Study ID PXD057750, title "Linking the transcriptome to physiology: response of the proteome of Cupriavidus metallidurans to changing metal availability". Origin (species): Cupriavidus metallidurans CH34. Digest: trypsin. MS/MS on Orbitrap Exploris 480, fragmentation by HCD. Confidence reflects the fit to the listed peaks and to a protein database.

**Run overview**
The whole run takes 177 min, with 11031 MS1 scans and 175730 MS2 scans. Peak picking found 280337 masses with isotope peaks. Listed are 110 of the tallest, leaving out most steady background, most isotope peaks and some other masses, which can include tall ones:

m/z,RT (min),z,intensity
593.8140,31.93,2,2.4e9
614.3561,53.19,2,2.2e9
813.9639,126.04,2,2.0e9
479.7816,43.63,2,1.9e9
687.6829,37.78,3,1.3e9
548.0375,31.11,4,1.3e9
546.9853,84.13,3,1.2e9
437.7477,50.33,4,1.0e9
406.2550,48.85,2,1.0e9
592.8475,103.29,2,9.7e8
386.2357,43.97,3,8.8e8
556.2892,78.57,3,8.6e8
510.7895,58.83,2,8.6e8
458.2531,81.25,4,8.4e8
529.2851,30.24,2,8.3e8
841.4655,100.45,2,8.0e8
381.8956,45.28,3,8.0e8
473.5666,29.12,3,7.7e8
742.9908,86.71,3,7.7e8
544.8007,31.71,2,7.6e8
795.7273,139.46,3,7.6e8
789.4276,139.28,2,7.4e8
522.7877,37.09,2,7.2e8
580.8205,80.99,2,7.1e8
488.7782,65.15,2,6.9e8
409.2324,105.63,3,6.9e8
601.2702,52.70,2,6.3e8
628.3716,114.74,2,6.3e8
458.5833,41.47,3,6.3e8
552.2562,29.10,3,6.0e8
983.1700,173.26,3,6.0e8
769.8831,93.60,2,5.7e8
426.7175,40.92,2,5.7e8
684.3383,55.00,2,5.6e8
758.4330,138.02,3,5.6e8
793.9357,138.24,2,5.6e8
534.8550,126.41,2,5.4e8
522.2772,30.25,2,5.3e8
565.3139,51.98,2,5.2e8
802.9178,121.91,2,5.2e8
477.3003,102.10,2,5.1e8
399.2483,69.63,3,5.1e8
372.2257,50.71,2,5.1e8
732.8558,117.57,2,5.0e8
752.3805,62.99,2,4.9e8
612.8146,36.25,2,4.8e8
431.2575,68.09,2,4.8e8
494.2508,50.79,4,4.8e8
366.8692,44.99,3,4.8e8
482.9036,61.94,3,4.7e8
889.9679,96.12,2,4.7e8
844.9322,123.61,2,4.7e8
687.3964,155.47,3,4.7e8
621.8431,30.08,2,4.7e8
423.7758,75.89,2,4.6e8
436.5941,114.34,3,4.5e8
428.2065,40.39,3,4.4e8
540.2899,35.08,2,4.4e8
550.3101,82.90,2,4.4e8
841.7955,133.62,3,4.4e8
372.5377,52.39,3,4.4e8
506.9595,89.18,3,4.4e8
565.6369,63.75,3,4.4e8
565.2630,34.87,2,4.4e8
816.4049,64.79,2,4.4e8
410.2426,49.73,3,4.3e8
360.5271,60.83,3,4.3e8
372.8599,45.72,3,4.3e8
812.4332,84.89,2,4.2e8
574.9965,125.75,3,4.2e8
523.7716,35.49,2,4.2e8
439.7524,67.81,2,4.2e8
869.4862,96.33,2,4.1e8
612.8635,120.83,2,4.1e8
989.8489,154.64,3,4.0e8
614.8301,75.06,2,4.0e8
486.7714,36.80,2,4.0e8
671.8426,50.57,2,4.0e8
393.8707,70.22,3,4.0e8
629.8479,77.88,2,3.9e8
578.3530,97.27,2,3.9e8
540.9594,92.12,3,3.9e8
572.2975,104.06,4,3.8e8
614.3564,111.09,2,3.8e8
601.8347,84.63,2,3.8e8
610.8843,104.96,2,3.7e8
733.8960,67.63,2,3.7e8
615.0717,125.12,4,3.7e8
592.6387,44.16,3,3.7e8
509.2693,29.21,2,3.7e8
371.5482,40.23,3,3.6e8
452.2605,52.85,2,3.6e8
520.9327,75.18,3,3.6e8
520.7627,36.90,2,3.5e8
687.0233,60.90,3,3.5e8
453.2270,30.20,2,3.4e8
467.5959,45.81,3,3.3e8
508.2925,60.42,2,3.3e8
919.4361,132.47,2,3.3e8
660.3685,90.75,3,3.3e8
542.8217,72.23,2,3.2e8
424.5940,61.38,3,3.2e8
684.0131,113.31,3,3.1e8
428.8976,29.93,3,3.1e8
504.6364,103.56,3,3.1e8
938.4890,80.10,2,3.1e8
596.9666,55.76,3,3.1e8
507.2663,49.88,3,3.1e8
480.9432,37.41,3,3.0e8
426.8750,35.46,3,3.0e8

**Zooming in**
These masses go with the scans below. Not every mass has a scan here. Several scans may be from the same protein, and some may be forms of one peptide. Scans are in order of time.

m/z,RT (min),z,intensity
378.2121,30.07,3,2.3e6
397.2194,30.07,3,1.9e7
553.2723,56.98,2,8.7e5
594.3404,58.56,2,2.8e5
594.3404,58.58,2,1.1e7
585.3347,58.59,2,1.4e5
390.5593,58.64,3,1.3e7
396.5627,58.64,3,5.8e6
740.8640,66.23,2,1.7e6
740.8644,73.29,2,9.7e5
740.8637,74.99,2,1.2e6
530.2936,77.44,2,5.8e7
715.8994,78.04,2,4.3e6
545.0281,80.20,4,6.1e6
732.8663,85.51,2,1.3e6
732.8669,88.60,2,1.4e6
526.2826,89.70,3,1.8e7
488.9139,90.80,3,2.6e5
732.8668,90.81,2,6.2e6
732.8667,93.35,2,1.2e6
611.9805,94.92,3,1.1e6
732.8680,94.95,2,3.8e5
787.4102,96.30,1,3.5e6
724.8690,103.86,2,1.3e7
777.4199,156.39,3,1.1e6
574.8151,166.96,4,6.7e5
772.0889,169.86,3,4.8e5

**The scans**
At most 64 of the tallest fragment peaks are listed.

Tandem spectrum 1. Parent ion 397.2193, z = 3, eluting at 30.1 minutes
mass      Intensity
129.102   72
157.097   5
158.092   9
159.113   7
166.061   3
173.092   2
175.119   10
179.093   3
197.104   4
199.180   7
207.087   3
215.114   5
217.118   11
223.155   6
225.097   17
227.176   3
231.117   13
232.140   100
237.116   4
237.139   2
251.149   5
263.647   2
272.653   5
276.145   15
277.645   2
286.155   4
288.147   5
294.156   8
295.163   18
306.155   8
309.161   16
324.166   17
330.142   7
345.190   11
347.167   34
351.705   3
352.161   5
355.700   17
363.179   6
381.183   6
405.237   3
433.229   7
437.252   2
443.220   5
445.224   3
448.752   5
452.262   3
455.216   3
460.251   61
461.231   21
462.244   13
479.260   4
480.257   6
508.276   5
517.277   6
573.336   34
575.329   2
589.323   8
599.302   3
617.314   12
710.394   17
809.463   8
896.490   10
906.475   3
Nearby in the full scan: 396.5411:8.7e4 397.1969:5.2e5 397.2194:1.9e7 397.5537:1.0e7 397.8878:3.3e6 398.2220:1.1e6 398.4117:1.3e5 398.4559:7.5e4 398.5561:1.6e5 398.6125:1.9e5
Call: GVHSVHIIDGR, high, 99%
Source protein: Acetylglutamate kinase (argB, Q1LS50)
Identified fragments:
mz,ion
129.102,a2
157.097,b2
158.092,y1-NH3
175.119,y1
197.104,internal-HS-CO
199.180,internal-II-CO
207.087,internal-HS-H2O
215.114,y2-NH3
223.155,internal-HI-CO
225.097,internal-HS
227.176,internal-II
232.140,y2
251.149,internal-HI
276.145,b3-H2O
294.156,b3
306.155,internal-VHS-H2O
309.161,b6^2
324.166,internal-VHS
330.142,y3-NH3
345.190,y9^3
347.167,y3
355.700,y6^2
363.179,b4-H2O
405.237,y7^2
437.252,internal-SVHI
443.220,y4-NH3
448.752,y8^2
452.262,a5
460.251,y4
462.244,b5-H2O
479.260,internal-HIID
480.257,b5
517.277,y9^2
573.336,y5
589.323,a6
599.302,b6-H2O
617.314,b6
710.394,y6
809.463,y7
896.490,y8

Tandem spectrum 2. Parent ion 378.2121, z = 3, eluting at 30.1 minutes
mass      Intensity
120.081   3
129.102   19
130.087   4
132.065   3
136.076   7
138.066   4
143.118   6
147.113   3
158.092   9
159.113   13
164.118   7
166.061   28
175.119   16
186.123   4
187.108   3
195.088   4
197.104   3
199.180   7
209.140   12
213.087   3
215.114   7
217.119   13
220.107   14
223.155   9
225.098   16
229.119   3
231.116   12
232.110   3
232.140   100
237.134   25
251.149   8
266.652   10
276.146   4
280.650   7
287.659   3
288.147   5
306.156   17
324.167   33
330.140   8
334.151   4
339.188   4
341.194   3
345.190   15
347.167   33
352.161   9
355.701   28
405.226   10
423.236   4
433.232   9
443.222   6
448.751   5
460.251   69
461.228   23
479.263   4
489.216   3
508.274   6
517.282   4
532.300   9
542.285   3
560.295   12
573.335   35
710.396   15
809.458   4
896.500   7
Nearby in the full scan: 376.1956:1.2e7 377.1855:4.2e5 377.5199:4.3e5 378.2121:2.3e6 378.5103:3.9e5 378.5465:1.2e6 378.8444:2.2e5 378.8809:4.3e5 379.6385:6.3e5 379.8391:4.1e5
Relative to scan 1, this peptide measures about 57.02 Da lighter. The two peak together, so the shorter may have broken off the longer in the ion source. Recurring here: that scan's y5, y6, y6^2, y7, y8, y8^2, y9^2 and y9^3. Moved by the same mass, divided by the ion's charge: that scan's b3 to 237.134 (b2 here), b5 to 423.236 (b4 here), b6 to 560.295 (b5 here), b6^2 to 280.650 (b5^2 here).
Call: VHSVHIIDGR, high, 99%
Source protein: Acetylglutamate kinase (argB, Q1LS50)
Identified fragments:
mz,ion
158.092,y1-NH3
159.113,internal-SV-CO
175.119,y1
187.108,internal-SV
197.104,internal-HS-CO
209.140,a2
215.114,y2-NH3
223.155,internal-HI-CO
225.098,internal-HS
229.119,internal-ID
232.140,y2
237.134,b2
251.149,internal-HI
280.650,b5^2
306.156,b3-H2O
324.167,b3
330.140,y3-NH3
345.190,y9^3
347.167,y3
355.701,y6^2
405.226,b4-H2O
423.236,b4
443.222,y4-NH3
448.751,y8^2
460.251,y4
461.228,internal-HSVH
479.263,internal-HIID
508.274,y9-H2O^2
517.282,y9^2
532.300,a5
542.285,b5-H2O
560.295,b5
573.335,y5
710.396,y6
809.458,y7
896.500,y8

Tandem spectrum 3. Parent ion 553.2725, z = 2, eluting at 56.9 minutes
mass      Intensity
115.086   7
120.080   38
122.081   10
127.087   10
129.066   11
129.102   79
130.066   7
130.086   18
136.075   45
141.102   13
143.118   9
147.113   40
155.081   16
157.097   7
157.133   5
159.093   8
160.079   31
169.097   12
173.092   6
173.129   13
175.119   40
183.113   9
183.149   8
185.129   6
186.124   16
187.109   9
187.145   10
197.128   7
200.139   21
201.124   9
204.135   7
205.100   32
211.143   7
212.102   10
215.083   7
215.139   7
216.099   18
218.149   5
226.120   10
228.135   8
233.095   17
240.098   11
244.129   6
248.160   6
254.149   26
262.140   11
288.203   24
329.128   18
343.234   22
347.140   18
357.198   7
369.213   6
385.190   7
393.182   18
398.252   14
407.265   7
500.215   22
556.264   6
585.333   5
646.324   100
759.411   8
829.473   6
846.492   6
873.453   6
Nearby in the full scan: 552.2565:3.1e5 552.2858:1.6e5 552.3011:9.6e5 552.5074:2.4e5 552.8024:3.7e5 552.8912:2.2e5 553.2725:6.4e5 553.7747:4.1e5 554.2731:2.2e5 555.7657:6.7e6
Call: MTNIPGVMDK, high, 99%
Source protein: Acetylglutamate kinase (argB, Q1LS50)
Identified fragments:
mz,ion
129.102,y1-H2O
130.086,y1-NH3
147.113,y1
205.100,a2
215.083,b2-H2O
233.095,b2
244.129,y2-H2O
254.149,internal-PGV
262.140,y2
329.128,b3-H2O
347.140,b3
385.190,internal-PGVM
393.182,y3
646.324,y6
759.411,y7
873.453,y8

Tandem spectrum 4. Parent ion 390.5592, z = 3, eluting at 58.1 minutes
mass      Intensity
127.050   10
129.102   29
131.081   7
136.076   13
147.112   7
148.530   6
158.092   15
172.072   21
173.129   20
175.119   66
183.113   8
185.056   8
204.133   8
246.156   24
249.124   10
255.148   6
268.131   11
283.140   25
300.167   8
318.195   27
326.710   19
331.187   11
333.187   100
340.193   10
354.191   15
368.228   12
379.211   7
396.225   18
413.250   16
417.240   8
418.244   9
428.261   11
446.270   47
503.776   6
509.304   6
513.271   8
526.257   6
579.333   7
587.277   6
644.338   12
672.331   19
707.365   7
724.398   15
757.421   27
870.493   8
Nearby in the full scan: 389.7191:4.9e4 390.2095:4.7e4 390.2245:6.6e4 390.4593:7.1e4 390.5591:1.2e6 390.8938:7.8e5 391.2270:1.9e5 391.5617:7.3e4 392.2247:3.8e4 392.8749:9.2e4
Call: KGNLLTD(-h2o)LSAR, low, 55%; or KGNLLT(-h2o)DLSAR, very low, 35%
The peaks do not settle the modification site.
Source protein: Acetylglutamate kinase (argB, Q1LS50)
Identified fragments, taking the likeliest candidate:
mz,ion
158.092,y1-NH3
172.072,internal-GN
175.119,y1
246.156,y2
283.140,b3-NH3
300.167,b3
333.187,y3
354.191,b7-NH3^2
379.211,y7^2
396.225,b4-NH3
413.250,b4
428.261,y4-H2O
446.270,y4
509.304,b5-NH3
526.257,y5-NH3
644.338,y6
707.365,b7-NH3
724.398,b7
757.421,y7
870.493,y8

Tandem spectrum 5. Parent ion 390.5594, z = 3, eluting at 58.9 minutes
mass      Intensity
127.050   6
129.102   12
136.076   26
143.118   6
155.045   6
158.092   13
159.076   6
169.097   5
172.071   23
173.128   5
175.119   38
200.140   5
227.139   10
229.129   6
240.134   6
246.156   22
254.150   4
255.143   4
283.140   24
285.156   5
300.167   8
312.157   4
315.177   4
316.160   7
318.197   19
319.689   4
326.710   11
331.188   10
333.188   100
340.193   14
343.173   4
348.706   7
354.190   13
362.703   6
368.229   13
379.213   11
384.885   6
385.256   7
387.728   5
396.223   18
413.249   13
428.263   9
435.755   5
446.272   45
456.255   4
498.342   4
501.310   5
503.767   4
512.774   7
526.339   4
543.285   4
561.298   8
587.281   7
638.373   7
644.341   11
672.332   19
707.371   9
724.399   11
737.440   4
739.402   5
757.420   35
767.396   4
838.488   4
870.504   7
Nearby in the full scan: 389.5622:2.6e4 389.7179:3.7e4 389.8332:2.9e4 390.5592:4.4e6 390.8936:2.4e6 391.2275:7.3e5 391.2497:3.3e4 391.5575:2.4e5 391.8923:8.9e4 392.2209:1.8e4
Call: KGNLLT(-h2o)DLSAR, fairly high, 85%
Source protein: Acetylglutamate kinase (argB, Q1LS50)
Identified fragments:
mz,ion
158.092,y1-NH3
159.076,internal-SA
169.097,b2-NH3
172.071,internal-GN
175.119,y1
229.129,y2-NH3
246.156,y2
283.140,b3-NH3
285.156,internal-GNL
300.167,b3
312.157,internal-LT(-h2o)D
315.177,y3-H2O
316.160,y3-NH3
333.188,y3
354.190,b7-NH3^2
362.703,b7^2
379.213,y7^2
384.885,p-NH3^3
385.256,a4
396.223,b4-NH3
413.249,b4
428.263,y4-H2O
435.755,y8^2
446.272,y4
498.342,a5
512.774,y10-NH3^2
526.339,b5
543.285,y5-H2O
561.298,y5
644.341,y6
707.371,b7-NH3
724.399,b7
739.402,y7-H2O
757.420,y7
870.504,y8

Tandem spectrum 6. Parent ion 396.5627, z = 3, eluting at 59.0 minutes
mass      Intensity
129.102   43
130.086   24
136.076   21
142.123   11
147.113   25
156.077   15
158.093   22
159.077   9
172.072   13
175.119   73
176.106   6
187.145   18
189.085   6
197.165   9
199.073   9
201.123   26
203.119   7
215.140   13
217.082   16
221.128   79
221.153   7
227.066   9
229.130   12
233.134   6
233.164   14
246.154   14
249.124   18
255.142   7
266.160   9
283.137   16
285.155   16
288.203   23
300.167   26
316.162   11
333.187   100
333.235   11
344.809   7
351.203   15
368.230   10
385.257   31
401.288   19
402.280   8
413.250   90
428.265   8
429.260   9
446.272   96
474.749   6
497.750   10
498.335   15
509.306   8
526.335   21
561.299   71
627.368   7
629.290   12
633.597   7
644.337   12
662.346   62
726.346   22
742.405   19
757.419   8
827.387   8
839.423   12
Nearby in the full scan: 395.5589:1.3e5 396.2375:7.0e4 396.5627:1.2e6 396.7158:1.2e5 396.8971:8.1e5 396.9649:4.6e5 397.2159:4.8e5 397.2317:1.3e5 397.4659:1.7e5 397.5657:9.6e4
Relative to scan 5, this peptide measures about 18.01 Da heavier. Recurring here: scan 5's b3, b4, b5, y1, y2, y3, y4 and y5. Moved by the same mass: that scan's b7 to 742.405, y6 to 662.346.
Call: KGNLLTDLSAR, high, 99%
Source protein: Acetylglutamate kinase (argB, Q1LS50)
Identified fragments:
mz,ion
158.093,y1-NH3
159.077,internal-SA
172.072,internal-GN
175.119,y1
187.145,internal-LT-CO
189.085,internal-TD-CO
199.073,internal-TD-H2O
201.123,internal-LS
215.140,internal-LT
217.082,internal-TD
229.130,y2-NH3
246.154,y2
283.137,b3-NH3
285.155,internal-GNL
300.167,b3
316.162,y3-NH3
333.187,y3
385.257,a4
413.250,b4
428.265,y4-H2O
446.272,y4
509.306,b5-NH3
526.335,b5
561.299,y5
644.337,y6-H2O
662.346,y6
742.405,b7
757.419,y7-H2O

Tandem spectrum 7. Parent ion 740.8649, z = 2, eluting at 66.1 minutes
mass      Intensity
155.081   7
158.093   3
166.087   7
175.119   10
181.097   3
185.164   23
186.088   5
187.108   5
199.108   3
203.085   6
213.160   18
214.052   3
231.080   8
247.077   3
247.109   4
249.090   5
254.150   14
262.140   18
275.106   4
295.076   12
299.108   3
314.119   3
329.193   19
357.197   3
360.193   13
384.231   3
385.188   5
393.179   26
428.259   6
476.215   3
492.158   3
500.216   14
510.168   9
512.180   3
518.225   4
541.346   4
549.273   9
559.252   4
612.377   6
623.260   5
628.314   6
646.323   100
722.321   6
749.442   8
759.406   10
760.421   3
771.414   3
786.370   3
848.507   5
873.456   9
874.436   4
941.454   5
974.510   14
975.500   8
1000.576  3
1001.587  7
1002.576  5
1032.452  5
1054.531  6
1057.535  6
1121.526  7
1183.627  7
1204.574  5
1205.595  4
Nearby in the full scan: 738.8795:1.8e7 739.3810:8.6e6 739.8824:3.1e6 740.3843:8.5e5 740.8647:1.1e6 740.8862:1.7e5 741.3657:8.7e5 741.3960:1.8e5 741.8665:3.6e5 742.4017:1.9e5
Compared with scan 3, the neutral mass is about 375.18 Da heavier. Shared peaks include that scan's y2, y3, y6, y7 and y8. Moved by the same mass: scan 3's b3 to 722.321 (b6 here).
Call: LVM(ox)M(ox)TNIPGVMDK, high, 99%
Source protein: Acetylglutamate kinase (argB, Q1LS50)
Identified fragments:
mz,ion
155.081,internal-PG
185.164,a2
213.160,b2
231.080,internal-M(ox)T-H2O
247.109,internal-VM(ox)
249.090,internal-M(ox)T
254.150,internal-PGV
262.140,y2
295.076,internal-M(ox)M(ox)
360.193,b3
385.188,internal-PGVM
393.179,y3
476.215,internal-M(ox)TNI
500.216,internal-PGVMD
510.168,internal-M(ox)M(ox)TN
549.273,y5
628.314,y6-H2O
646.323,y6
722.321,b6
759.406,y7
873.456,y8
974.510,y9
1057.535,y10-CH4SO
1121.526,y10
1204.574,y11-CH4SO

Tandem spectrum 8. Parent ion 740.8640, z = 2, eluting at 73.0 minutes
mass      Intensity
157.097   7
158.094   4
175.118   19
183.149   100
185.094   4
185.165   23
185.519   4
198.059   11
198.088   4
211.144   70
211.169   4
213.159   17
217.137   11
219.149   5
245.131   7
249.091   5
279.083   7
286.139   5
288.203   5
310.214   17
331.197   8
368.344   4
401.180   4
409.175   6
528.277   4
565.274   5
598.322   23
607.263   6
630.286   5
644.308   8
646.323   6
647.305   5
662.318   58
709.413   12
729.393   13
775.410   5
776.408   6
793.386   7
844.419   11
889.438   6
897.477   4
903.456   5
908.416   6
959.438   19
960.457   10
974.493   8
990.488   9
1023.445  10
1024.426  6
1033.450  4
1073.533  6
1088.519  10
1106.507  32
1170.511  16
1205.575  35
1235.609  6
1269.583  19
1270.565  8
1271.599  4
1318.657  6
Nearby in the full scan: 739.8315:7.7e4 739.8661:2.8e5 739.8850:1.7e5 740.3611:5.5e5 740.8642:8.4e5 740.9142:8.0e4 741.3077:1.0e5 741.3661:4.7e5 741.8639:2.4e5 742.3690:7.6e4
Call: LVMM(ox)TNIPGVM(ox)DK, medium, 80%; or LVM(ox)MTNIPGVM(ox)DK, very low, 15%
The peaks do not settle the modification site.
Source protein: Acetylglutamate kinase (argB, Q1LS50)
Identified fragments, taking the likeliest candidate:
mz,ion
185.165,a2
213.159,b2
409.175,y3
565.274,y5
598.322,y6-CH4SO
644.308,y6-H2O
662.318,y6
775.410,y7
889.438,y8
990.488,y9
1073.533,y10-CH4SO
Apparently also in the isolation window: PIVFDDTQEM(ox)LR [z=2] - y1 175.118, b2 211.144, y2 288.203, b3 310.214, y6 793.386, y7 908.416, y8 1023.445, y9 1170.511, y10 1269.583

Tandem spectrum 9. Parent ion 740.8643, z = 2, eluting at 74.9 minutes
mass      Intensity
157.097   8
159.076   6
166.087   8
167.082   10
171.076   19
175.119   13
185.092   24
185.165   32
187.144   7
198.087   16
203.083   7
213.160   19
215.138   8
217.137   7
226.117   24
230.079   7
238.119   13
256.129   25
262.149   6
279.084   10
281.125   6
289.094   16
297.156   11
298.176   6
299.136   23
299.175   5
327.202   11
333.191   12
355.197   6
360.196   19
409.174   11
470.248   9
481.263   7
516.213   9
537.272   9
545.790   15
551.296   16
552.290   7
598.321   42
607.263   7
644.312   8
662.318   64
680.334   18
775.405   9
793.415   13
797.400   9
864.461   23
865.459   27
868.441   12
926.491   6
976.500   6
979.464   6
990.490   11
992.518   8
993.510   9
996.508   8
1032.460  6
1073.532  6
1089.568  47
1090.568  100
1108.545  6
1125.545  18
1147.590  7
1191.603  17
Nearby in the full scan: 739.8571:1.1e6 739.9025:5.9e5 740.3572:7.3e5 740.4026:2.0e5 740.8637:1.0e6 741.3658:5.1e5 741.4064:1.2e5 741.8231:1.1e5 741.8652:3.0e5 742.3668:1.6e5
Call: LVM(ox)MTNIPGVM(ox)DK, fairly high, 90%; or LVMM(ox)TNIPGVM(ox)DK, very low, 10%
The peaks do not settle the modification site.
Source protein: Acetylglutamate kinase (argB, Q1LS50)
Identified fragments, taking the likeliest candidate:
mz,ion
185.165,a2
213.160,b2
360.196,b3
409.174,y3
598.321,y6-CH4SO
644.312,y6-H2O
662.318,y6
775.405,y7
926.491,y9-CH4SO
990.490,y9
Apparently also in the isolation window: AGC(cam)TPQALEAFASR [z=2] - y1 175.119, y2 262.149, b3 289.094, y3 333.191, y5 551.296, y6 680.334, y7 793.415, y8 864.461, y9 992.518, y10 1089.568

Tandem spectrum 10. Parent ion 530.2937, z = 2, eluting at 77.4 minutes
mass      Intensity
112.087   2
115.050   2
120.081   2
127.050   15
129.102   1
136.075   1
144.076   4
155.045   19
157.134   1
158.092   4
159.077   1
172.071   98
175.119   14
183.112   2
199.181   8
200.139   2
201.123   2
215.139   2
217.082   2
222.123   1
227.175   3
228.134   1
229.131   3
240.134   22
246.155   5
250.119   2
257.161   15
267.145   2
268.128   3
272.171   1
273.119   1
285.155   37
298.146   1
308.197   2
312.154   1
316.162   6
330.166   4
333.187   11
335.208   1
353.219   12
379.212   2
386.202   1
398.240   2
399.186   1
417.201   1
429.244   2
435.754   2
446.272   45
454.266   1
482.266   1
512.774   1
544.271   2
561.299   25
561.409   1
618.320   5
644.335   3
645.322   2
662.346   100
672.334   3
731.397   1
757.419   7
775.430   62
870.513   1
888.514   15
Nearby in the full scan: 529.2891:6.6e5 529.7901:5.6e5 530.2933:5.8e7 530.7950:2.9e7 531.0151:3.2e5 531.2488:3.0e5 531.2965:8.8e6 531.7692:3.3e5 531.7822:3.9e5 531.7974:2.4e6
Against scan 6, this peptide measures about 128.09 Da lighter. Recurring here: scan 6's y1, y2, y3, y4, y5 and y6. Moved by the same mass: that scan's b3 to 172.071 (b2 here), b4 to 285.155 (b3 here), b5 to 398.240 (b4 here).
Call: GNLLTDLSAR, high, 99%
Source protein: Acetylglutamate kinase (argB, Q1LS50)
Identified fragments:
mz,ion
112.087,imm. R-NH3
144.076,a2
155.045,b2-NH3
158.092,y1-NH3
159.077,internal-SA
172.071,b2
175.119,y1
183.112,internal-LS-H2O
199.181,internal-LL-CO
200.139,internal-NL-CO
201.123,internal-LS
215.139,internal-LT
217.082,internal-TD
227.175,internal-LL
228.134,internal-NL
229.131,y2-NH3
246.155,y2
257.161,a3
267.145,b3-H2O
268.128,b3-NH3
285.155,b3
312.154,internal-LTD-H2O
316.162,y3-NH3
330.166,internal-LTD
333.187,y3
379.212,y7-H2O^2
398.240,b4
429.244,y4-NH3
435.754,y8-H2O^2
446.272,y4
544.271,y5-NH3
561.299,y5
644.335,y6-H2O
645.322,y6-NH3
662.346,y6
757.419,y7-H2O
775.430,y7
888.514,y8

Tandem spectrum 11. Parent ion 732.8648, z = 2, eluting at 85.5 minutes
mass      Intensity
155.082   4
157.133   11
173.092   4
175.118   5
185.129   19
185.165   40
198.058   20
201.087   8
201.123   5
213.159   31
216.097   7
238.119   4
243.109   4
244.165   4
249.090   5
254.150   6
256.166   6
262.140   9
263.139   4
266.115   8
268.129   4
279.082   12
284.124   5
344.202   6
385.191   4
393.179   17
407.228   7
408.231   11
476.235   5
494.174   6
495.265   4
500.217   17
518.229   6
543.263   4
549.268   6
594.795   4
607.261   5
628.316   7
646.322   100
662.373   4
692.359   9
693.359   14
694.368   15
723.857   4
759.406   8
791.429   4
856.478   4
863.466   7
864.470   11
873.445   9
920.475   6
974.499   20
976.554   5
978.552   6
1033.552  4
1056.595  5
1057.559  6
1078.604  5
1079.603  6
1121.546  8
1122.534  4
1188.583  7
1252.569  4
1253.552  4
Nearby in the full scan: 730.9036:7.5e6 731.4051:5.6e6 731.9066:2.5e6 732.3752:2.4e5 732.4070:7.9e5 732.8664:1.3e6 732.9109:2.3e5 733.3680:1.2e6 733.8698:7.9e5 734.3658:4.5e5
Relative to scan 9, the neutral mass is about 16.00 Da lighter. Shared peaks include that scan's b2. Shifted by that mass: that scan's b3 to 344.202, y3 to 393.179, y6 to 646.322, y7 to 759.406, y9 to 974.499.
Call: LVMM(ox)TNIPGVMDK, high, 99%
Source protein: Acetylglutamate kinase (argB, Q1LS50)
Identified fragments:
mz,ion
155.082,internal-PG
185.165,a2
213.159,b2
216.097,internal-TN
249.090,internal-M(ox)T
254.150,internal-PGV
262.140,y2
279.082,internal-MM(ox)
344.202,b3
385.191,internal-PGVM
393.179,y3
494.174,internal-MM(ox)TN
500.217,internal-PGVMD
549.268,y5
628.316,y6-H2O
646.322,y6
723.857,p-H2O^2
759.406,y7
873.445,y8
974.499,y9
1252.569,y11

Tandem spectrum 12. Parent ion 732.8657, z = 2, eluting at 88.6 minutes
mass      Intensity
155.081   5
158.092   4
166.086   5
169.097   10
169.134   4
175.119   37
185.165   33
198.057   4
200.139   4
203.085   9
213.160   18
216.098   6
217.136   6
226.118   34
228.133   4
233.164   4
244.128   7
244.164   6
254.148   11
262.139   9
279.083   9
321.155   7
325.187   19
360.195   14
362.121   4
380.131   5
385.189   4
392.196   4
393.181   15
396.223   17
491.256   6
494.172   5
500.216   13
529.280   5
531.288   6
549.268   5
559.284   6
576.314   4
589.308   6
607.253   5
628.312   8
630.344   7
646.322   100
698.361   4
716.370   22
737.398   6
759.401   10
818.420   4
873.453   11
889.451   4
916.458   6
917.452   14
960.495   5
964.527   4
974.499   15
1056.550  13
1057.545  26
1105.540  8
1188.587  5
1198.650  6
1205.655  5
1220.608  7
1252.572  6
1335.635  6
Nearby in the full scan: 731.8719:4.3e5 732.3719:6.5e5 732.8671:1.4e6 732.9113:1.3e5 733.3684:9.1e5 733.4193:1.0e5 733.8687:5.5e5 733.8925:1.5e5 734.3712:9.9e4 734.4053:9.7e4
Same precursor as scan 11, but 3 min later. A modification may sit on another residue here, which would move the fragments between the two sites. Shared peaks include that scan's y2, y3, y5, y6, y7, y8, y9 and y11.
Call: LVM(ox)MTNIPGVMDK, high, 99%
Source protein: Acetylglutamate kinase (argB, Q1LS50)
Identified fragments:
mz,ion
185.165,a2
213.160,b2
244.128,y2-H2O
254.148,internal-PGV
262.139,y2
325.187,internal-NIP
360.195,b3
362.121,internal-M(ox)MT-H2O
380.131,internal-M(ox)MT
385.189,internal-PGVM
393.181,y3
494.172,internal-M(ox)MTN
500.216,internal-PGVMD
549.268,y5
628.312,y6-H2O
646.322,y6
759.401,y7
873.453,y8
916.458,b8
974.499,y9
1105.540,y10
1252.572,y11

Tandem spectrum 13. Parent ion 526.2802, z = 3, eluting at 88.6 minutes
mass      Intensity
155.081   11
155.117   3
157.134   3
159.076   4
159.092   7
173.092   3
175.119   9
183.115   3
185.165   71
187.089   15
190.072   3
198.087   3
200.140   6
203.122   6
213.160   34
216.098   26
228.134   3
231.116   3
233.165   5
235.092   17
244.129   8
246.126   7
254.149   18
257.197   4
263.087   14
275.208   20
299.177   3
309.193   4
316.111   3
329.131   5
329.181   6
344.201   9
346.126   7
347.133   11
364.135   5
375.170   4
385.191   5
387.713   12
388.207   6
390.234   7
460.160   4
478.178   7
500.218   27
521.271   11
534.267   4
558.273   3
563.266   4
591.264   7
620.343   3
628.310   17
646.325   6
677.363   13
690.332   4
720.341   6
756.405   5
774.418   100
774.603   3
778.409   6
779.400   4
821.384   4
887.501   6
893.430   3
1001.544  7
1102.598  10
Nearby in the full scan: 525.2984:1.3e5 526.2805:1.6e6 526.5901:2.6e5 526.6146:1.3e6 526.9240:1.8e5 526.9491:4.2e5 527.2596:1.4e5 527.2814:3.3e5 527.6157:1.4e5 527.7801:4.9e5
Call: LVMMTNIPGVMDKK, high, 99%
Source protein: Acetylglutamate kinase (argB, Q1LS50)
Identified fragments:
mz,ion
155.081,internal-PG
185.165,a2
198.087,internal-TN-H2O
200.140,internal-NI-CO
203.122,internal-VM-CO
213.160,b2
216.098,internal-TN
228.134,internal-NI
231.116,internal-VM
235.092,internal-MM-CO
244.129,internal-DK
254.149,internal-PGV
257.197,y2-H2O
263.087,internal-MM
275.208,y2
329.181,internal-TNI
344.201,b3
346.126,internal-MMT-H2O
364.135,internal-MMT
375.170,internal-MDK
385.191,internal-PGVM
387.713,y7^2
390.234,y3
478.178,internal-MMTN
500.218,internal-PGVMD
521.271,y4
558.273,b5-H2O
620.343,y5
628.310,internal-PGVMDK
677.363,y6
690.332,b6
756.405,y7-H2O
774.418,y7
887.501,y8
1001.544,y9
1102.598,y10

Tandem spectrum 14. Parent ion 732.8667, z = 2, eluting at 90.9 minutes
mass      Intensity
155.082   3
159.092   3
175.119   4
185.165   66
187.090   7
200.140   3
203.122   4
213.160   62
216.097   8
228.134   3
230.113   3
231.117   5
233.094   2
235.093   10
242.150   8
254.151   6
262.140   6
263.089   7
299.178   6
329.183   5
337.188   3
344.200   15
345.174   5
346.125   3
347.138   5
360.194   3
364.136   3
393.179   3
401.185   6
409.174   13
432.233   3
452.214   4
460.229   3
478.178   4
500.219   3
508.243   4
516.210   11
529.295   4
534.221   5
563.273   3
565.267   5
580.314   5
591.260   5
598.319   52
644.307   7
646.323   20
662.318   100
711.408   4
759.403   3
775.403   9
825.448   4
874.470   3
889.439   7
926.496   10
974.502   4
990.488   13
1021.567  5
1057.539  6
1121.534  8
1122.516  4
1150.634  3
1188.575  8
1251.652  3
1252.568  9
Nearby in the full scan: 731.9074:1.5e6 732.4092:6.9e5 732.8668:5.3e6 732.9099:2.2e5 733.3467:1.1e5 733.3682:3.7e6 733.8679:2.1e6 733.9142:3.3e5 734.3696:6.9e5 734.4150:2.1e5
The same precursor as scan 12, but 2 min later. A modification may sit on another residue here, which would move the fragments between the two sites. Shared peaks include scan 12's b2, y2 and y11.
Call: LVMMTNIPGVM(ox)DK, high, 99%
Source protein: Acetylglutamate kinase (argB, Q1LS50)
Identified fragments:
mz,ion
155.082,internal-PG
185.165,a2
200.140,internal-NI-CO
203.122,internal-VM-CO
213.160,b2
216.097,internal-TN
228.134,internal-NI
231.117,internal-VM
233.094,internal-MT
235.093,internal-MM-CO
254.151,internal-PGV
262.140,y2
263.089,internal-MM
329.183,internal-TNI
344.200,b3
345.174,y3-CH4SO
346.125,internal-MMT-H2O
347.138,internal-MTN
364.136,internal-MMT
401.185,internal-PGVM(ox)
409.174,y3
478.178,internal-MMTN
508.243,y4
516.210,internal-PGVM(ox)D
565.267,y5
598.319,y6-CH4SO
644.307,y6-H2O
662.318,y6
711.408,y7-CH4SO
775.403,y7
825.448,y8-CH4SO
889.439,y8
926.496,y9-CH4SO
990.488,y9
1057.539,y10-CH4SO
1121.534,y10
1188.575,y11-CH4SO
1252.568,y11

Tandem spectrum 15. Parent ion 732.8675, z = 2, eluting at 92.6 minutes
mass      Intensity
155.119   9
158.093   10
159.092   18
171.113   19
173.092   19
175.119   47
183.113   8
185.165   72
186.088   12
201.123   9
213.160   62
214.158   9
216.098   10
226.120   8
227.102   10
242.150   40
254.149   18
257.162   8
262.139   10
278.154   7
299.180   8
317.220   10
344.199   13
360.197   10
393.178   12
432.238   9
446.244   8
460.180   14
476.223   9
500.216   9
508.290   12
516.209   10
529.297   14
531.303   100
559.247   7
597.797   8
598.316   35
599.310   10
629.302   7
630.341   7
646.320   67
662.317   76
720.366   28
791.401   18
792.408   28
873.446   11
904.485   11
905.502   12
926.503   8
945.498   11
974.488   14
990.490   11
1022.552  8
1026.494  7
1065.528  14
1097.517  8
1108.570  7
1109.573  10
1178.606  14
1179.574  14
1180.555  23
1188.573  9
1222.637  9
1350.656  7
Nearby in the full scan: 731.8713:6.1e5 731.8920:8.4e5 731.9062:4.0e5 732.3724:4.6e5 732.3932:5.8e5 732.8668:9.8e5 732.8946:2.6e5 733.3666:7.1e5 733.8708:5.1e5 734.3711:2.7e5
The same precursor as scan 14, but 2 min later. A modification may sit on another residue here, which would move the fragments between the two sites. The peaks in common include scan 14's b2, b3 and y2.
Call: LVMM(ox)TNIPGVMDK, fairly high, 95%; or LVM(ox)MTNIPGVMDK, very low, 5%
The peaks do not settle the modification site.
Source protein: Acetylglutamate kinase (argB, Q1LS50)
Identified fragments, taking the likeliest candidate:
mz,ion
185.165,a2
213.160,b2
254.149,internal-PGV
262.139,y2
344.199,b3
393.178,y3
500.216,internal-PGVMD
646.320,y6
873.446,y8
974.488,y9
1188.573,y11-CH4SO

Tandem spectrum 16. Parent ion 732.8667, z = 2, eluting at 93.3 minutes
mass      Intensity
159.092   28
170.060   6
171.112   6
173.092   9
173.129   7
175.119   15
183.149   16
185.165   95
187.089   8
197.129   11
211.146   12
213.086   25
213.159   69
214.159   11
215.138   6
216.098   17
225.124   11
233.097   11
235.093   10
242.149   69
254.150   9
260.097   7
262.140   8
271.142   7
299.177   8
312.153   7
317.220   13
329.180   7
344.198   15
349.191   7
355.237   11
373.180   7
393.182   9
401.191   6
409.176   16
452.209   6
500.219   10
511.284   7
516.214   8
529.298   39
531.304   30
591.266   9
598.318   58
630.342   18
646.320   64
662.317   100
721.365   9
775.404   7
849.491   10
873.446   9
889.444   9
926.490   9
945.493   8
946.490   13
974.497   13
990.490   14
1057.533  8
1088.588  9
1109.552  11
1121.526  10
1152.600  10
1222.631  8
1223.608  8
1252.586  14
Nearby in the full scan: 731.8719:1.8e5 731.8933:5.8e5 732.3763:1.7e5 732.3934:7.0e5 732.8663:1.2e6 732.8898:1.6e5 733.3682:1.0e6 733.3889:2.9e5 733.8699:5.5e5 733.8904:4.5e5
Same precursor as scan 14, but 2 min later. Shared peaks include that scan's y2, y3, y6, y7, y8, y9, y10 and y11.
Call: LVMMTNIPGVM(ox)DK, high, 98%
Source protein: Acetylglutamate kinase (argB, Q1LS50)
Identified fragments:
mz,ion
185.165,a2
213.159,b2
254.150,internal-PGV
262.140,y2
329.180,internal-TNI
344.198,b3
409.176,y3
516.214,internal-PGVM(ox)D
598.318,y6-CH4SO
662.317,y6
775.404,y7
889.444,y8
926.490,y9-CH4SO
990.490,y9
1057.533,y10-CH4SO
1121.526,y10
1252.586,y11

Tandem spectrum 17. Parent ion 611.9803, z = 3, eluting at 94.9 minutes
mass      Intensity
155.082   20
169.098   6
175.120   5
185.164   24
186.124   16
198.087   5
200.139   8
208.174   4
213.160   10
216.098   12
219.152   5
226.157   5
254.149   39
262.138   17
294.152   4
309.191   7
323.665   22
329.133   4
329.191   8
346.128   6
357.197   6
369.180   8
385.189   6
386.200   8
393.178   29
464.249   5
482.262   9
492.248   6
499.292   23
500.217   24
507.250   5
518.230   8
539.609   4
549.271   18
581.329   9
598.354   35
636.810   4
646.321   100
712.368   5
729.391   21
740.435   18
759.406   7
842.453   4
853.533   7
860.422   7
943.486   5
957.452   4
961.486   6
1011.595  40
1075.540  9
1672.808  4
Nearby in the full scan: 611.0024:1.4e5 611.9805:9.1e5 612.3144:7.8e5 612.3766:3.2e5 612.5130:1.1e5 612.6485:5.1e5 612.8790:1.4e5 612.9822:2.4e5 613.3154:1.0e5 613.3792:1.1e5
Call: AEK(cam)LVMMTNIPGVMDK, low, 45%; or (cam)-AEKLVMMTNIPGVMDK, very low, 25%
The peaks do not settle the modification site.
Source protein: Acetylglutamate kinase (argB, Q1LS50), if the peptide is right
Identified fragments, taking the likeliest candidate:
mz,ion
155.082,internal-PG
185.164,internal-LV-CO
198.087,internal-TN-H2O
213.160,internal-LV
216.098,internal-TN
254.149,internal-PGV
262.138,y2
323.665,y6^2
369.180,b3-NH3
385.189,internal-PGVM
386.200,b3
393.178,y3
482.262,b4-NH3
492.248,y4
499.292,b4
500.217,internal-PGVMD
549.271,y5
581.329,b5-NH3
598.354,b5
646.321,y6
712.368,b6-NH3
729.391,b6
759.406,y7
860.422,b7
943.486,b8-H2O
957.452,y9-NH3
961.486,b8
1075.540,b9

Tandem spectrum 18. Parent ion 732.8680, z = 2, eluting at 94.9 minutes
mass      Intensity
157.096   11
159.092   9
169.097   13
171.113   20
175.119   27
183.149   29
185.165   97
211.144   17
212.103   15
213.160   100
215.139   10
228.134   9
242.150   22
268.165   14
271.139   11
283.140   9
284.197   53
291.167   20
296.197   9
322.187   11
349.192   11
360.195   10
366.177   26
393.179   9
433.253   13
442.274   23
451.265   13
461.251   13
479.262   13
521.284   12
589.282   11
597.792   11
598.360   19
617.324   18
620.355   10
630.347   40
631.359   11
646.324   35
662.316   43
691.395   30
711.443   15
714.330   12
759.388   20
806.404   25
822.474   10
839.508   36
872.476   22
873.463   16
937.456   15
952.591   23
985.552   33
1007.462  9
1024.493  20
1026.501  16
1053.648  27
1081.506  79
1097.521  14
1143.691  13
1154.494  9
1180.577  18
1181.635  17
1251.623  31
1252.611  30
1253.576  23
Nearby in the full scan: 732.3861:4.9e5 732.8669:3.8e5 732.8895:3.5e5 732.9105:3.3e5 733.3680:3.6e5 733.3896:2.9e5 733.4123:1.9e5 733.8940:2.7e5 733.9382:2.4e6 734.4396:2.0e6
The same precursor as scan 15, but 2 min later. A modification may sit on another residue here, which would move the fragments between the two sites. The peaks in common include scan 15's b2, y3 and y6.
Call: LVM(ox)MTNIPGVMDK, medium, 75%; or LVMM(ox)TNIPGVMDK, very low, 15%
The peaks do not settle the modification site.
Source protein: Acetylglutamate kinase (argB, Q1LS50)
Identified fragments, taking the likeliest candidate:
mz,ion
185.165,a2
213.160,b2
296.197,b3-CH4SO
360.195,b3
393.179,y3
646.324,y6

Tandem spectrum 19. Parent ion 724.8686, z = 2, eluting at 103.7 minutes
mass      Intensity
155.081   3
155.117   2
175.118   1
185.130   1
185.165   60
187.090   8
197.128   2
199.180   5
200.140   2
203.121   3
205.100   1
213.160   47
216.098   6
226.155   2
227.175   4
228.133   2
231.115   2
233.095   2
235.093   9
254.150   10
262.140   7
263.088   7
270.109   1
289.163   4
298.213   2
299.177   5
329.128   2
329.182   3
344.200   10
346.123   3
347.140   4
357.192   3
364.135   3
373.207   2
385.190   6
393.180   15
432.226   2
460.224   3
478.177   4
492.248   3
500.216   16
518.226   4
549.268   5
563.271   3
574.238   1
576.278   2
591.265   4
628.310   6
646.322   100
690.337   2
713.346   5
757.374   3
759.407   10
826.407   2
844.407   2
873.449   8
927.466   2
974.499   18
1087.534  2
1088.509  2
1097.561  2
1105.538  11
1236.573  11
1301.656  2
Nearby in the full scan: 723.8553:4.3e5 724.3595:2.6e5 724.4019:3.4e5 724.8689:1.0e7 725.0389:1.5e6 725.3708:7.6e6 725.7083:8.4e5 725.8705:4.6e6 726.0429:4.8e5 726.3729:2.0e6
Relative to scan 11, the neutral mass is about 15.99 Da lighter. Recurring here: that scan's b3, y2, y3, y5, y6, y7, y8 and y9. Moved by the same mass: scan 11's y11 to 1236.573.
Call: LVMMTNIPGVMDK, high, 99%
Source protein: Acetylglutamate kinase (argB, Q1LS50)
Identified fragments:
mz,ion
155.081,internal-PG
185.165,a2
200.140,internal-NI-CO
203.121,internal-VM-CO
205.100,internal-MT-CO
213.160,b2
216.098,internal-TN
228.133,internal-NI
231.115,internal-VM
233.095,internal-MT
235.093,internal-MM-CO
254.150,internal-PGV
262.140,y2
263.088,internal-MM
329.128,internal-MTN-H2O
329.182,internal-TNI
344.200,b3
346.123,internal-MMT-H2O
347.140,internal-MTN
364.135,internal-MMT
385.190,internal-PGVM
393.180,y3
460.224,internal-MTNI
478.177,internal-MMTN
492.248,y4
500.216,internal-PGVMD
549.268,y5
628.310,y6-H2O
646.322,y6
690.337,b6
759.407,y7
873.449,y8
974.499,y9
1087.534,y10-H2O
1088.509,y10-NH3
1105.538,y10
1236.573,y11

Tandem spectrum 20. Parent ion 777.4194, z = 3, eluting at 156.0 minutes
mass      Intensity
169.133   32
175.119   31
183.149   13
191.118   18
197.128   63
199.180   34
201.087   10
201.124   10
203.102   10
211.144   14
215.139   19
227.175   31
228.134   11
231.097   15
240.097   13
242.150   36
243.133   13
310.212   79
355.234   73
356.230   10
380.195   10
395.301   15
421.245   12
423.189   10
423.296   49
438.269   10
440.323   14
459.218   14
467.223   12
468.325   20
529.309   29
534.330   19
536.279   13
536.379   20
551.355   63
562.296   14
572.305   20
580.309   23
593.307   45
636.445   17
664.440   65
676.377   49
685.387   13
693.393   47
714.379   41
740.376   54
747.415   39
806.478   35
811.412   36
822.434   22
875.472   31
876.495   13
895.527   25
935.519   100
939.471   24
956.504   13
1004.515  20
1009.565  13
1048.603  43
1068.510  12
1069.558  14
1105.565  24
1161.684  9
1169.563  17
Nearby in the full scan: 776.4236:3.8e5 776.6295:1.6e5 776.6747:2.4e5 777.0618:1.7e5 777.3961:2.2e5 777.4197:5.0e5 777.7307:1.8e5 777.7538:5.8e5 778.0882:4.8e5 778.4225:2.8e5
Call: IEHSLLLEILTEQAFGTM(ox)IR, high, 99%
Source protein: Acetylglutamate kinase (argB, Q1LS50)
Identified fragments:
mz,ion
175.119,y1
215.139,a2
243.133,b2
380.195,b3
467.223,b4
529.309,y5-CH4SO
562.296,b5-H2O
580.309,b5
593.307,y5
676.377,y6-CH4SO
693.393,b6
740.376,y6
747.415,y7-CH4SO
806.478,b7
811.412,y7
875.472,y8-CH4SO
935.519,b8
939.471,y8
1004.515,y9-CH4SO
1048.603,b9
1068.510,y9
1069.558,b19-H2O^2
1105.565,y10-CH4SO
1161.684,b10
1169.563,y10

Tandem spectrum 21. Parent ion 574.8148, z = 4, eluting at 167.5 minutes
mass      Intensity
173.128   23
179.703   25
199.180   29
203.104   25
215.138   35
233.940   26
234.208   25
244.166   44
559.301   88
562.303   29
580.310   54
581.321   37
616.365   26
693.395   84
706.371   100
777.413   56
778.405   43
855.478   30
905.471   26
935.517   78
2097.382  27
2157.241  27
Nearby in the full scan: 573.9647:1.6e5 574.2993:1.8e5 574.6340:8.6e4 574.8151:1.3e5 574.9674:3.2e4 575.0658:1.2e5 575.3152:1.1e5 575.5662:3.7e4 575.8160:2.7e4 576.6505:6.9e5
Call: IEHSLLLEILTEQAFGT(-h2o)MIR, very low, 35%
Source protein: Acetylglutamate kinase (argB, Q1LS50), if the peptide is right
Identified fragments:
mz,ion
215.138,a2
559.301,y5
562.303,b5-H2O
580.310,b5
693.395,b6
706.371,y6
777.413,y7
905.471,y8
935.517,b8

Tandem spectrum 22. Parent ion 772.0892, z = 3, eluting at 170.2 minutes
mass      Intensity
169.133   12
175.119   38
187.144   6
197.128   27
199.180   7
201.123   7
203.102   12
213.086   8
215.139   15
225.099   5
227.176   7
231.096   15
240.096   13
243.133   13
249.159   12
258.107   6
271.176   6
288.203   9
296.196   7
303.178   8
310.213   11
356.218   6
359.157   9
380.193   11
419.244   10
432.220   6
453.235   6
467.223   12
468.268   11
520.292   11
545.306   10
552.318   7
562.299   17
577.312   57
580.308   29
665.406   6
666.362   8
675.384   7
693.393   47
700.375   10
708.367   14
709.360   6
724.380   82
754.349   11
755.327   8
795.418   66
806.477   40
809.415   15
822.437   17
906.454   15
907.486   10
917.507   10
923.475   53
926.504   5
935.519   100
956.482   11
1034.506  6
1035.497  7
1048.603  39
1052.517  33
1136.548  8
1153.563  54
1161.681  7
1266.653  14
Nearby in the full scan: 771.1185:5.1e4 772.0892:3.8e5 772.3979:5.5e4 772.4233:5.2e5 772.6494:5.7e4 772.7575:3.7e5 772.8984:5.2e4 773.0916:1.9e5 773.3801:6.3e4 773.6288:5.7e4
Against scan 20, the neutral mass is about 15.99 Da lighter. Recurring here: that scan's b4, b5, b6, b7, b8, b9, b10 and y1. Moved by the same mass: that scan's y5 to 577.312, y6 to 724.380, y7 to 795.418, y8 to 923.475, y9 to 1052.517.
Call: IEHSLLLEILTEQAFGTMIR, high, 99%
Source protein: Acetylglutamate kinase (argB, Q1LS50)
Identified fragments:
mz,ion
175.119,y1
199.180,internal-LL-CO
201.123,internal-SL
203.102,internal-TE-CO
213.086,internal-TE-H2O
215.139,a2
225.099,internal-HS
227.176,internal-LL
231.096,internal-TE
240.096,internal-EQ-H2O
243.133,b2
258.107,internal-EQ
271.176,y2-NH3
288.203,y2
356.218,internal-LLE
359.157,internal-TEQ
380.193,b3
419.244,y3
453.235,y8-H2O^2
467.223,b4
468.268,b8^2
520.292,y4
562.299,b5-H2O
577.312,y5
580.308,b5
675.384,b6-H2O
693.393,b6
724.380,y6
795.418,y7
806.477,b7
906.454,y8-NH3
917.507,b8-H2O
923.475,y8
935.519,b8
1034.506,y9-H2O
1035.497,y9-NH3
1048.603,b9
1052.517,y9
1136.548,y10-NH3
1153.563,y10
1161.681,b10
1266.653,y11

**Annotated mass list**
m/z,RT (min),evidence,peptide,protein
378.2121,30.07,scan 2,VHSVHIIDGR,argB
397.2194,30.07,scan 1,GVHSVHIIDGR,argB
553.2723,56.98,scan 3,MTNIPGVMDK,argB
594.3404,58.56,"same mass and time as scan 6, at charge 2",KGNLLTDLSAR,argB
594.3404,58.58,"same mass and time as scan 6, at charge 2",KGNLLTDLSAR,argB
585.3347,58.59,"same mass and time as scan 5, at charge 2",KGNLLT(-h2o)DLSAR,argB
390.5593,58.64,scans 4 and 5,KGNLLT(-h2o)DLSAR,argB
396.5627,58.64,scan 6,KGNLLTDLSAR,argB
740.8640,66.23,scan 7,LVM(ox)M(ox)TNIPGVMDK,argB
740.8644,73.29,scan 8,LVMM(ox)TNIPGVM(ox)DK (site uncertain),argB
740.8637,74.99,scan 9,LVM(ox)MTNIPGVM(ox)DK (site uncertain),argB
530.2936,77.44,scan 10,GNLLTDLSAR,argB
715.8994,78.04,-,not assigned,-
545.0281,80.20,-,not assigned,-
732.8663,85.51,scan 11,LVMM(ox)TNIPGVMDK,argB
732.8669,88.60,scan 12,LVM(ox)MTNIPGVMDK,argB
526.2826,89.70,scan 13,LVMMTNIPGVMDKK,argB
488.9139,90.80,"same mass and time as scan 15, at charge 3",LVMM(ox)TNIPGVMDK (site uncertain),argB
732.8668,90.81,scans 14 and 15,LVMMTNIPGVM(ox)DK,argB
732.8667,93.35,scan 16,LVMMTNIPGVM(ox)DK,argB
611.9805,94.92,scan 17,AEK(cam)LVMMTNIPGVMDK (only a guess),"argB, if the peptide is right"
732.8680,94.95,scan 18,LVM(ox)MTNIPGVMDK (site uncertain),argB
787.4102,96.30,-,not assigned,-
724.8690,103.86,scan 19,LVMMTNIPGVMDK,argB
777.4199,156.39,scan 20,IEHSLLLEILTEQAFGTM(ox)IR,argB
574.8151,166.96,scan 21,IEHSLLLEILTEQAFGT(-h2o)MIR (only a guess),"argB, if the peptide is right"
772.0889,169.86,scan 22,IEHSLLLEILTEQAFGTMIR,argB

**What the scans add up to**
- Scans 1, 2, 3, 4, 5, 6, 7, 8, 9, 10, 11, 12, 13, 14, 15, 16, 18, 19, 20 and 22: 8 peptides of Acetylglutamate kinase (argB, Q1LS50). These scans cover residues 225-248 and 277-307 of its 309 residues. Scans 17 and 21 may belong here too.